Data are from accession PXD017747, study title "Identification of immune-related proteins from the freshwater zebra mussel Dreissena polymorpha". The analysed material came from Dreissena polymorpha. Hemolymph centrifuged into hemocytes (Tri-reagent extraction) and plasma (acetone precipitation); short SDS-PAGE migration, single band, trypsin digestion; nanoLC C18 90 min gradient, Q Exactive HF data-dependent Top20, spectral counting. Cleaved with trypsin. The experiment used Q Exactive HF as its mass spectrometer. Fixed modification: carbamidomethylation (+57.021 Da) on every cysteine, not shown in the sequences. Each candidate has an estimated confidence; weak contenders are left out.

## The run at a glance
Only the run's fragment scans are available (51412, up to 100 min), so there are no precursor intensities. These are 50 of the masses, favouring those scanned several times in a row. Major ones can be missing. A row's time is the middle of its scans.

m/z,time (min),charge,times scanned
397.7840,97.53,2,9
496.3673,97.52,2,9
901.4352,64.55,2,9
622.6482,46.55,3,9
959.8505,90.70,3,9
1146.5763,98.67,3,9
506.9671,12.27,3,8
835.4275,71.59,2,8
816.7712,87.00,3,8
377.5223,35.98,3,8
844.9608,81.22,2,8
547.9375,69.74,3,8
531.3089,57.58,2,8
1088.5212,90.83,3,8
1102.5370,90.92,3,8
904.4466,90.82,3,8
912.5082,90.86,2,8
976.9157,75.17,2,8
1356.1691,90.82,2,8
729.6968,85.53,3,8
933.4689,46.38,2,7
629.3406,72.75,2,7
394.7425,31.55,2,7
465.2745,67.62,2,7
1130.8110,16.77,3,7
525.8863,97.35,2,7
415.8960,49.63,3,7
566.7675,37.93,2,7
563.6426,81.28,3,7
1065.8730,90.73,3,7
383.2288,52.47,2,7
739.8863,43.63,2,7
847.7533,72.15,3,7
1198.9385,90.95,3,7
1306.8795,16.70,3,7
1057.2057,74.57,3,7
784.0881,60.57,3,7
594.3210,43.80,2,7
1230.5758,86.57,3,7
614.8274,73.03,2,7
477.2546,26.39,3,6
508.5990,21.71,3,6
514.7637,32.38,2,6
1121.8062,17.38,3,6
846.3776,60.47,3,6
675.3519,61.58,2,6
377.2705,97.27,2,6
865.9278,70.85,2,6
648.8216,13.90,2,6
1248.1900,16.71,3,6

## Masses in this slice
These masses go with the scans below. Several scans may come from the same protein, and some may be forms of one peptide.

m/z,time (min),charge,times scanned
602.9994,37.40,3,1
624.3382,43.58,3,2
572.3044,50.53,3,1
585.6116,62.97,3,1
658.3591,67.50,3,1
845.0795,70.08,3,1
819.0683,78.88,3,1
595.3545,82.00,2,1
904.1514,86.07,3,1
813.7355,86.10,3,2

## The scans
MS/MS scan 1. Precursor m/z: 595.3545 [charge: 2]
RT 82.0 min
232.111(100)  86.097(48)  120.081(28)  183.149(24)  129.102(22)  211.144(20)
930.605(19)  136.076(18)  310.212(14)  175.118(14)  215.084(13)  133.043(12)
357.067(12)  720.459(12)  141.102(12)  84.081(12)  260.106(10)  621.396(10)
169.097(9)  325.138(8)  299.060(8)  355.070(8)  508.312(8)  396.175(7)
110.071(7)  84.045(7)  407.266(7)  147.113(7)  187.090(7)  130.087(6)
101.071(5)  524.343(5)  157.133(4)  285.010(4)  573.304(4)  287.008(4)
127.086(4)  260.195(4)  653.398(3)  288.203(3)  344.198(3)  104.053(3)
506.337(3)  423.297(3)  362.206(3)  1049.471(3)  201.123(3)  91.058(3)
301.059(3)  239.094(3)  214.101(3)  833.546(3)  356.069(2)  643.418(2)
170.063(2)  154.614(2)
Sequence: CVPLVLTFLK (almost certain)
What each peak is: y1 at 147.113, y2 at 260.195, y3 at 407.266, y4 at 508.312, y5 at 621.396, y6 at 720.459, y7 at 833.546, y8 at 930.605, b2 at 260.106, y1-H2O at 129.102, y1-NH3 at 130.087, y9-H2O++ at 506.337, a1 at 133.043, a2 at 232.111, internal PL-CO at 183.149, internal PL at 211.144, internal VPL at 310.212, internal LTF-H2O at 344.198, internal LTF at 362.206, internal PLVL at 423.297, internal PLVLT at 524.343, Imm-K-NH3 at 84.081, Imm-L/I at 86.097, Imm-F at 120.081

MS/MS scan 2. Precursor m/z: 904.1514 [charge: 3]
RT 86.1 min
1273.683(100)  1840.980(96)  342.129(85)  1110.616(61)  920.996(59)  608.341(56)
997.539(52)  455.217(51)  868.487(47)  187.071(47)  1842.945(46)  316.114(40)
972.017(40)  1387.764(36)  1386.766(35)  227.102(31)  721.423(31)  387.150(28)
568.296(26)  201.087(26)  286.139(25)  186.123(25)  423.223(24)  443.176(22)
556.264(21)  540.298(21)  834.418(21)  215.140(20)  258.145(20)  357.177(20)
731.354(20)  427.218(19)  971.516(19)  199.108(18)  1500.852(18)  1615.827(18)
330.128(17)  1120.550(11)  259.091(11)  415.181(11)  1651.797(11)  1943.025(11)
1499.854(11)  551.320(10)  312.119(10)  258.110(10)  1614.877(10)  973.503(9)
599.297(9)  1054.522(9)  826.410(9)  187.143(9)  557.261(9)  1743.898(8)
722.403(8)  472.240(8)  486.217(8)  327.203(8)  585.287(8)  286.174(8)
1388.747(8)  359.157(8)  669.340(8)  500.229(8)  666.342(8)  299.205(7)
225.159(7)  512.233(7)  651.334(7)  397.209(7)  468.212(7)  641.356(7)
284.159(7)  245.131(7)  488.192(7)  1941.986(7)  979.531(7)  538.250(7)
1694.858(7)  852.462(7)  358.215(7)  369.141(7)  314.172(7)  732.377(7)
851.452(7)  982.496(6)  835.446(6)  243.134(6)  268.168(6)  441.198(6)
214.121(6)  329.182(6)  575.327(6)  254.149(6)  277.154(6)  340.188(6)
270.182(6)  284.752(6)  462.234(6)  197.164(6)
Sequence: AVVGEEALTPEDLLYLEFLGKFEK (highly likely)
What each peak is: y3 at 423.223, y4 at 551.320, y5 at 608.341, y6 at 721.423, y7 at 868.487, y8 at 997.539, y9 at 1110.616, y10 at 1273.683, y11 at 1386.766, y12 at 1499.854, y13 at 1614.877, y14 at 1743.898, y15 at 1840.980, y15++ at 920.996, y16++ at 971.516, b3 at 270.182, b4 at 327.203, b6 at 585.287, b17 at 1842.945, y2-H2O at 258.145, y8-H2O at 979.531, a4 at 299.205, internal GK at 186.123, internal GE at 187.071, internal LT-CO at 187.143, internal TP at 199.108, internal EA at 201.087, internal LT at 215.140, internal PE at 227.102, internal LE at 243.134, internal EE at 259.091, internal LY at 277.154, internal VGE at 286.139, internal EEA-H2O at 312.119, internal EAL at 314.172, internal GEE at 316.114, internal EEA at 330.128, internal PED at 342.129, internal GEEA at 387.150, internal VGEE at 415.181, internal TPED at 443.176, internal PEDL at 455.217, internal GKFE at 462.234, internal PEDLL at 568.296, y16++ isotope at 972.017, y11 isotope at 1387.764, y12 isotope at 1500.852

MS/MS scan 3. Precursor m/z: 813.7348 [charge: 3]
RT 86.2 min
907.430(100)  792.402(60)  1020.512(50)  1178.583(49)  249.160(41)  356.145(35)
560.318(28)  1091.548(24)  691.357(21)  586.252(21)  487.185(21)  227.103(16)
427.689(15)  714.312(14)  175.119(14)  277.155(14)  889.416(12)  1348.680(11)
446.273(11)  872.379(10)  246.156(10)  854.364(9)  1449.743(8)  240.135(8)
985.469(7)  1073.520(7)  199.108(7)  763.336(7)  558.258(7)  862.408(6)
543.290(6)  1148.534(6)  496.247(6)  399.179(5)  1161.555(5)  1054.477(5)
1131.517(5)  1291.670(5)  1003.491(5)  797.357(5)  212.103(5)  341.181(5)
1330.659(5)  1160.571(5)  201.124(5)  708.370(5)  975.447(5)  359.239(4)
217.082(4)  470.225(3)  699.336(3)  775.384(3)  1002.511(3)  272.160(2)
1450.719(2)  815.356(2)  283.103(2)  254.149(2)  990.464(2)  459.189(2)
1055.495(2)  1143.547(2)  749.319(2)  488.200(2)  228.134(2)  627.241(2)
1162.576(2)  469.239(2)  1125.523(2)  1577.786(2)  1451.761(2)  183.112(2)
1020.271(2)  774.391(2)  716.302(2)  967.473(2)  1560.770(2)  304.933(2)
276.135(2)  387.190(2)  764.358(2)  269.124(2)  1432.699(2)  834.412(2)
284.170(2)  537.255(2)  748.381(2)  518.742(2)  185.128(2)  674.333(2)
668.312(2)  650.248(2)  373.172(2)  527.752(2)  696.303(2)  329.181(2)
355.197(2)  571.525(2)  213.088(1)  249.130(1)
Sequence: IYPEEMVQTGISAIDTMNSIAR (almost certain)
What each peak is: y1 at 175.119, y2 at 246.156, y3 at 359.239, y4 at 446.273, y5 at 560.318, y6 at 691.357, y7 at 792.402, y8 at 907.430, y9 at 1020.512, y10 at 1091.548, y11 at 1178.583, y12 at 1291.670, y13 at 1348.680, y14 at 1449.743, y15 at 1577.786, b2 at 277.155, b6 at 763.336, b7 at 862.408, b8 at 990.464, b10 at 1148.534, y5-NH3 at 543.290, y6-NH3 at 674.333, y7-H2O at 774.391, y7-NH3 at 775.384, y8-H2O at 889.416, y9-H2O at 1002.511, y9-NH3 at 1003.491, y11-H2O at 1160.571, y11-NH3 at 1161.555, y14-NH3 at 1432.699, y15-NH3 at 1560.770, b10-NH3 at 1131.517, a2 at 249.160, a7 at 834.412, internal IS-H2O at 183.112, internal AI at 185.128, internal PE-CO at 199.108, internal IS at 201.124, internal DT at 217.082, internal PE at 227.103, internal VQ at 228.134, internal TGI-H2O at 254.149, internal TGI at 272.160, internal VQT at 329.181, internal PEE at 356.145, internal SAID at 387.190, internal PEEM at 487.185, internal PEEMV at 586.252, internal PEEMVQ at 714.312

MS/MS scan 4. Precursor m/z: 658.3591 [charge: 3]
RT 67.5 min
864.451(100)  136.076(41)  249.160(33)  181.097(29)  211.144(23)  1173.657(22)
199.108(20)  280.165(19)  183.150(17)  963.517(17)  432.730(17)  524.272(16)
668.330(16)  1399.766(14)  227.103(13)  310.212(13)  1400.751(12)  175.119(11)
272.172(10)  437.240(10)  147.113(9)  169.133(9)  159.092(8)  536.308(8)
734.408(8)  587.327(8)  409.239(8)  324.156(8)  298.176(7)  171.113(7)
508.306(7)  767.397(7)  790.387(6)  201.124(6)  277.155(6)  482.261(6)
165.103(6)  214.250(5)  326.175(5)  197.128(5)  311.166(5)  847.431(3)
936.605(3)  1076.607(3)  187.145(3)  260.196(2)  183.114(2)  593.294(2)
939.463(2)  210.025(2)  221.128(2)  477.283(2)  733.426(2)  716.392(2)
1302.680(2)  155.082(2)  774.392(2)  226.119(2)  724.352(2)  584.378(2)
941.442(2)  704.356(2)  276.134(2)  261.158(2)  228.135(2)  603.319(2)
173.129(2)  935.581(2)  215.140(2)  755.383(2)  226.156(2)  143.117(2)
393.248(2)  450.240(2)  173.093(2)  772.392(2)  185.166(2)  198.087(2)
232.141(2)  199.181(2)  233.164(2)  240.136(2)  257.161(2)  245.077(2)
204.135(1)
Sequence: YIPTVPEPIVPVCVHPR (almost certain)
What each peak is: y1 at 175.119, y2 at 272.172, y4 at 508.306, y5 at 668.330, y6 at 767.397, y7 at 864.451, y7++ at 432.730, y8 at 963.517, y8++ at 482.261, y9 at 1076.607, y10 at 1173.657, y10++ at 587.327, y11 at 1302.680, y12 at 1399.766, b2 at 277.155, y7-NH3 at 847.431, a2 at 249.160, internal VP-CO at 169.133, internal PT-CO at 171.113, internal TV-CO at 173.129, internal PT-H2O at 181.097, internal TV-H2O at 183.114, internal IP-CO at 183.150, internal VP at 197.128, internal PT at 199.108, internal TV at 201.124, internal IP at 211.144, internal PE at 227.103, internal PTV-H2O at 280.165, internal PTV at 298.176, internal PIV at 310.212, internal PEP at 324.156, internal PEPI at 437.240, internal PTVPE at 524.272, internal PEPIV at 536.308, Imm-Y at 136.076

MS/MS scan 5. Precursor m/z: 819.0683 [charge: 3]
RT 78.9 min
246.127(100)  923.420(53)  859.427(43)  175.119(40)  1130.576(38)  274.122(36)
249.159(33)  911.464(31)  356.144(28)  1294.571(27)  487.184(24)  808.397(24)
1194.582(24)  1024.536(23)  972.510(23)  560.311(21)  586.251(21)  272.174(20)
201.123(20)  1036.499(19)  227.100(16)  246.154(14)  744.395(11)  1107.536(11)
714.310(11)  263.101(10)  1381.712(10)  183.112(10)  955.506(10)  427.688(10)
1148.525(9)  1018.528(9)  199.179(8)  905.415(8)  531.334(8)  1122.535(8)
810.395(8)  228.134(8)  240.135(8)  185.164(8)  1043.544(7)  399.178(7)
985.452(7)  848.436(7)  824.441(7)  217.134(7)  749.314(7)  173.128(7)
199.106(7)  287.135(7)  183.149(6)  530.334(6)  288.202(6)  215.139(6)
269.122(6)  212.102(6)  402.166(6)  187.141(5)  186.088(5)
Against scan 3, this peptide measures about 16.00 Da heavier. Recurring here: scan 3's b10, y1, y2 and y5. Moved by the same mass: that scan's y7 to 808.397, y8 to 923.420, y9 to 1036.499, y10 to 1107.536, y11 to 1194.582.
Sequence: IYPEEMVQTGISAIDTM[+15.9949]NSIAR (highly likely)
What each peak is: y1 at 175.119, y2 at 246.154, y5 at 560.311, y7 at 808.397, y8 at 923.420, y9 at 1036.499, y10 at 1107.536, y11 at 1194.582, b10 at 1148.525, y7-CH4SO at 744.395, y8-CH4SO at 859.427, y8-H2O at 905.415, y9-CH4SO at 972.510, y10-CH4SO at 1043.544, y11-CH4SO at 1130.576, a2 at 249.159, internal QTG-H2O at 269.122, internal QTG at 287.135, internal PEE at 356.144, internal PEEM at 487.184, internal PEEMV at 586.251, internal PEEMVQ at 714.310

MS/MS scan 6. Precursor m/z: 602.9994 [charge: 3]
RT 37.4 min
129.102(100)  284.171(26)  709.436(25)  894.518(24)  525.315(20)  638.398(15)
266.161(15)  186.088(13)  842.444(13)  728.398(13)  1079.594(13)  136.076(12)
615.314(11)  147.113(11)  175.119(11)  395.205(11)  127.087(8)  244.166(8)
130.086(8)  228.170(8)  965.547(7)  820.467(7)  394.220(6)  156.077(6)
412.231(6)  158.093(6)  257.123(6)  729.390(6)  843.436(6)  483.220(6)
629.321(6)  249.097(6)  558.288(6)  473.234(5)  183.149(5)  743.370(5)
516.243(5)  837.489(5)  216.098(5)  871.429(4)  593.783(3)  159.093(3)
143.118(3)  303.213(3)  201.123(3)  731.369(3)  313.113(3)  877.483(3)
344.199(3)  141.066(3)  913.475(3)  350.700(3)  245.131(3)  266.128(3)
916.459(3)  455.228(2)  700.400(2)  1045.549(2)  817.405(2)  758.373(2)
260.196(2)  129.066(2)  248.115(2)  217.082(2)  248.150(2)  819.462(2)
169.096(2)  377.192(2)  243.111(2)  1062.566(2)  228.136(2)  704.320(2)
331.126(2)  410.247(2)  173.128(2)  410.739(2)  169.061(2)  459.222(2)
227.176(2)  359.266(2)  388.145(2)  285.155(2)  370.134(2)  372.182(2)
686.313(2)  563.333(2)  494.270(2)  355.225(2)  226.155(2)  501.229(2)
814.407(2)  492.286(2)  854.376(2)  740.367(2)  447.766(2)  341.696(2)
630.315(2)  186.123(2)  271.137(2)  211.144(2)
Sequence: VKGGTDGINAGQALLQHK (almost certain)
What each peak is: y1 at 147.113, y2 at 284.171, y3 at 412.231, y4 at 525.315, y5 at 638.398, y6 at 709.436, y6++ at 355.225, y7 at 837.489, y8 at 894.518, y8++ at 447.766, y9 at 965.547, y10 at 1079.594, b2 at 228.170, b6 at 558.288, b7 at 615.314, b8 at 728.398, b9 at 842.444, b10 at 913.475, y1-H2O at 129.102, y1-NH3 at 130.086, y2-H2O at 266.161, y3-H2O at 394.220, y3-NH3 at 395.205, y7-NH3 at 820.467, y7-NH3++ at 410.739, y8-NH3 at 877.483, y10-NH3 at 1062.566, b2-NH3 at 211.144, b6-NH3++ at 271.137, a8 at 700.400, internal AG at 129.066, internal NA-CO at 158.093, internal NA at 186.088, internal KG at 186.123, internal GGT at 216.098, internal TD at 217.082, internal LL at 227.176, internal IN at 228.136, internal NAG at 243.111, internal AGQ at 257.123, internal QH at 266.128, internal GIN at 285.155, internal GGTD at 331.126

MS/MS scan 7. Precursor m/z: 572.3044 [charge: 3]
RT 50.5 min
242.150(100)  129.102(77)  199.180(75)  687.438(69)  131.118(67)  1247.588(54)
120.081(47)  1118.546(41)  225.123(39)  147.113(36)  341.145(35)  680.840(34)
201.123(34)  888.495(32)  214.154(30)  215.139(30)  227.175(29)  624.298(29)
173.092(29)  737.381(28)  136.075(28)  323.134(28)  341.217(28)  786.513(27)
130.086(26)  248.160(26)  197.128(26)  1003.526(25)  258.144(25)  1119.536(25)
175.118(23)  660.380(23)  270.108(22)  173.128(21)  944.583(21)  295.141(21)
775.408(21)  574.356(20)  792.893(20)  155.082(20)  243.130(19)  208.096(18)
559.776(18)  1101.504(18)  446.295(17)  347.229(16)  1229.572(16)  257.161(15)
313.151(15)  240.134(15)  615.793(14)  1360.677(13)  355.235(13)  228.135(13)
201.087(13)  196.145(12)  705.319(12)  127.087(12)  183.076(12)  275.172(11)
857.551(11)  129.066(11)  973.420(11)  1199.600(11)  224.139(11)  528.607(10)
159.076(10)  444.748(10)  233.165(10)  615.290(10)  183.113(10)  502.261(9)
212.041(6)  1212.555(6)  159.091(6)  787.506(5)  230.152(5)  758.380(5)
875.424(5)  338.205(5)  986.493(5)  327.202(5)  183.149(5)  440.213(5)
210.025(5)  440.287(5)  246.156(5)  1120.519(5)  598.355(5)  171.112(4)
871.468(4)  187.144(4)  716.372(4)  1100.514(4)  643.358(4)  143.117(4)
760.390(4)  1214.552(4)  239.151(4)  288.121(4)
Sequence: IQLLEDDLDRTQQK (almost certain)
What each peak is: y1 at 147.113, y2 at 275.172, y5 at 660.380, y6 at 775.408, y7 at 888.495, y7++ at 444.748, y8 at 1003.526, y8++ at 502.261, y9 at 1118.546, y9++ at 559.776, y10 at 1247.588, y10++ at 624.298, y11 at 1360.677, y11++ at 680.840, y12++ at 737.381, b2 at 242.150, b3 at 355.235, y1-H2O at 129.102, y1-NH3 at 130.086, y2-H2O at 257.161, y2-NH3 at 258.144, y5-NH3 at 643.358, y6-NH3 at 758.380, y7-NH3 at 871.468, y8-NH3 at 986.493, y10-H2O at 1229.572, y10-H2O++ at 615.290, y13-NH3++ at 792.893, b2-H2O at 224.139, b2-NH3 at 225.123, b3-NH3 at 338.205, a2 at 214.154, y10-H2O++ isotope at 615.793
Probable second peptide in the scan: EASAVLQVVTK, charge 2, m/z 572.83; its peaks: b2 at 201.087, y2 at 248.160, b3 at 288.121, y3 at 347.229, y4 at 446.295, y5 at 574.356, y6 at 687.438, y7 at 786.513, y8 at 857.551, y9 at 944.583

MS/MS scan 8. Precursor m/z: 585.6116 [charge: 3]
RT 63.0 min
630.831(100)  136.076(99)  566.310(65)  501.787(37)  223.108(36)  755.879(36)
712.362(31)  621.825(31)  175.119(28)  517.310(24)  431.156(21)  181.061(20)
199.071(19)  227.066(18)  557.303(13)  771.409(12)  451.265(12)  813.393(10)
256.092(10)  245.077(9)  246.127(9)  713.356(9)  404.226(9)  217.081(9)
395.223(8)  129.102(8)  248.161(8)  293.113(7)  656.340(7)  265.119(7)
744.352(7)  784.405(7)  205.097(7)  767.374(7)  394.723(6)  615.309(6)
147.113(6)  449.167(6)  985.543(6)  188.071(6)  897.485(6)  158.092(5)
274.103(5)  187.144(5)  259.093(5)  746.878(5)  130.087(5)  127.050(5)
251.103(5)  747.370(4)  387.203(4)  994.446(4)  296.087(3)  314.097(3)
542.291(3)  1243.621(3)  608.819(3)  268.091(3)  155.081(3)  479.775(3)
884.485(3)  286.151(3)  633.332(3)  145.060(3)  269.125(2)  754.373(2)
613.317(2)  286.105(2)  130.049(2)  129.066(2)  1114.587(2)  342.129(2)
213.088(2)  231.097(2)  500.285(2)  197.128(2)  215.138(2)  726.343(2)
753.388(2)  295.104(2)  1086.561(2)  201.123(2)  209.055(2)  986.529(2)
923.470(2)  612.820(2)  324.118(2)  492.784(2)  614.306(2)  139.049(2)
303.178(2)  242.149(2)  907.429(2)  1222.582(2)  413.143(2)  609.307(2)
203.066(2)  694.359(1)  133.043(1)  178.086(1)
Sequence: EDSYEETIRDLTQR (almost certain)
What each peak is: y1 at 175.119, y2 at 303.178, y3 at 404.226, y4 at 517.310, y6++ at 394.723, y7++ at 451.265, y8++ at 501.787, y9++ at 566.310, y10++ at 630.831, y11++ at 712.362, y12++ at 755.879, y13++ at 813.393, b2 at 245.077, y1-NH3 at 158.092, y2-NH3 at 286.151, y3-NH3 at 387.203, y4-NH3 at 500.285, y5-NH3 at 615.309, y6-NH3 at 771.409, y8-NH3 at 985.543, y8-H2O++ at 492.784, y9-NH3 at 1114.587, y9-H2O++ at 557.303, y10-NH3 at 1243.621, y10-H2O++ at 621.825, y12-H2O++ at 746.878, y12-NH3++ at 747.370, b2-H2O at 227.066, b3-H2O at 314.097, a2 at 217.081, internal TI-CO at 187.144, internal TI-H2O at 197.128, internal DS at 203.066, internal ET-H2O at 213.088, internal TI at 215.138, internal SY-CO at 223.108, internal ET at 231.097, internal SY at 251.103, internal EE at 259.093, internal YE-CO at 265.119, internal YE at 293.113, Imm-Y at 136.076

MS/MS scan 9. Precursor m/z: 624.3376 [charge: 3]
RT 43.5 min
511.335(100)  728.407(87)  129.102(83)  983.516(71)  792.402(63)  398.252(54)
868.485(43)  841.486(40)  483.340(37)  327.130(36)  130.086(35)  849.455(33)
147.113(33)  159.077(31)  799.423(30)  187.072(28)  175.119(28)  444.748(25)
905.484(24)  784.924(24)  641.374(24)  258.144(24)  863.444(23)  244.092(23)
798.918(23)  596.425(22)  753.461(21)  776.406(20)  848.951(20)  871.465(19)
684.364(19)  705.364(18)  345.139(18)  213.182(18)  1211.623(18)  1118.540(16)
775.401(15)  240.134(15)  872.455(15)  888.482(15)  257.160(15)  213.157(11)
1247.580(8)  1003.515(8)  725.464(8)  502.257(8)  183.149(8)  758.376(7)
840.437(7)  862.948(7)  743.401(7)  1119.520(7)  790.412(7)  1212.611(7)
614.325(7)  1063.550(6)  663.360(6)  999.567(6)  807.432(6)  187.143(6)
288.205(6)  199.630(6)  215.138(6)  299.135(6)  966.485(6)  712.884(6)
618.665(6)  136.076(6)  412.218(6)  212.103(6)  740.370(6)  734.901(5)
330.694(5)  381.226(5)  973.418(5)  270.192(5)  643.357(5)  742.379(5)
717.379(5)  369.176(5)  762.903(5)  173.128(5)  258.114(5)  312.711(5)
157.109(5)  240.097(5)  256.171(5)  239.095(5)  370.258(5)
Relative to scan 7, this peptide measures about 156.10 Da heavier. Recurring here: that scan's y1, y6, y7, y7++, y8, y8++, y9 and y10. Moved by the same mass: that scan's b2 to 398.252 (b3 here), b3 to 511.335 (b4 here).
Sequence: RIQLLEDDLDRTQQK (almost certain)
What each peak is: y1 at 147.113, y5++ at 330.694, y6 at 775.401, y7 at 888.482, y7++ at 444.748, y8 at 1003.515, y8++ at 502.257, y9 at 1118.540, y10 at 1247.580, b2 at 270.192, b3 at 398.252, b3++ at 199.630, b4 at 511.335, b4++ at 256.171, b5++ at 312.711, b6 at 753.461, b7 at 868.485, b8 at 983.516, b10 at 1211.623, b11++ at 684.364, b12++ at 734.901, b13++ at 798.918, b14++ at 862.948, y1-H2O at 129.102, y1-NH3 at 130.086, y2-H2O at 257.160, y2-NH3 at 258.144, y5-NH3 at 643.357, y6-NH3 at 758.376, y7-NH3 at 871.465, y13-H2O++ at 792.402, y14-H2O++ at 848.951, b3-NH3 at 381.226, b8-NH3 at 966.485, b13-NH3++ at 790.412, a3 at 370.258, a4 at 483.340, a6 at 725.464, precursor-NH3+++ at 618.665, b13++ isotope at 799.423, y14-H2O++ isotope at 849.455
Probable second peptide in the scan: DAGTISGM[+15.9949]NVLR, charge 2, m/z 625.31; its peaks: y1 at 175.119, b2 at 187.072, b3 at 244.092, y2 at 288.205, b4 at 345.139, y8 at 905.484, y10 at 1063.550

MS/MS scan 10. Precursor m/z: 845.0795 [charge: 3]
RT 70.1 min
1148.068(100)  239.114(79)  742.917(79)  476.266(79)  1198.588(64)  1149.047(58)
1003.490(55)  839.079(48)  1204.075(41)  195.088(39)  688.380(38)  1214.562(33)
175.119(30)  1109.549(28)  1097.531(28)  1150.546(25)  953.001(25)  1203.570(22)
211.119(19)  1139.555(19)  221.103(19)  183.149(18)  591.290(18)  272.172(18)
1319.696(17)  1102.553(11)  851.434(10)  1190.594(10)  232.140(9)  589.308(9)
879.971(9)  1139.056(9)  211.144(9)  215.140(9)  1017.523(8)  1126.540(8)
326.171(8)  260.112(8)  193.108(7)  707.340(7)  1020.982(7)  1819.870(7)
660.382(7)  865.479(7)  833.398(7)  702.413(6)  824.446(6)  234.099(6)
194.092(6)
Sequence: HTTCEFTGDILRVPVSEDMLGR (almost certain)
What each peak is: y1 at 175.119, y2 at 232.140, y4 at 476.266, y5 at 591.290, y9 at 1003.490, y10 at 1102.553, y13++ at 742.917, y17++ at 953.001, y18++ at 1017.523, y19++ at 1097.531, y20++ at 1148.068, y21++ at 1198.588, b2 at 239.114, y20-H2O++ at 1139.056, y20-NH3++ at 1139.555, b2-H2O at 221.103, b12-H2O++ at 707.340, b18-NH3++ at 1020.982, a2 at 211.119, precursor-H2O+++ at 839.079

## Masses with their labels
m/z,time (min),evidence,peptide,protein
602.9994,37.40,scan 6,VKGGTDGINAGQALLQHK,Vacuolar proton pump subunit B (A0A9D4EXM6)
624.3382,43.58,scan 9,RIQLLEDDLDRTQQK,Tropomyosin (A0A9D4QRY0)
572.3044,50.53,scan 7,IQLLEDDLDRTQQK,Tropomyosin (A0A9D4QRY0)
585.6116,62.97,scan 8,EDSYEETIRDLTQR,Tropomyosin (A0A9D4QRY0)
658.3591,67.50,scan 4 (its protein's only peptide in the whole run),YIPTVPEPIVPVCVHPR,Uncharacterized protein (A0A9D4BYT3) (rests on one peptide)
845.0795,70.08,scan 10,HTTCEFTGDILRVPVSEDMLGR,Vacuolar proton pump subunit B (A0A9D4EXM6)
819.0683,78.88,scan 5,IYPEEMVQTGISAIDTM[+15.9949]NSIAR,Vacuolar proton pump subunit B (A0A9D4EXM6)
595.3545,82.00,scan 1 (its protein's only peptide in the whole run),CVPLVLTFLK,E3 UFM1-protein ligase-like C-terminal domain-containing protein (A0A9D4D507) (rests on one peptide)
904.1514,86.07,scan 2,AVVGEEALTPEDLLYLEFLGKFEK,Vacuolar proton pump subunit B (A0A9D4EXM6)
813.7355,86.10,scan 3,IYPEEMVQTGISAIDTMNSIAR,Vacuolar proton pump subunit B (A0A9D4EXM6)

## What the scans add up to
- Scans 2, 3, 5, 6 and 10: 4 peptides of Vacuolar proton pump subunit B (DPMN_165853, A0A9D4EXM6). These scans cover residues 7-24, 101-122, 156-177 and 430-453 of its 522 residues.
- Scans 7, 8 and 9: 3 peptides of Tropomyosin (DPMN_114642, A0A9D4QRY0). These scans cover residues 91-105 and 218-231 of its 284 residues.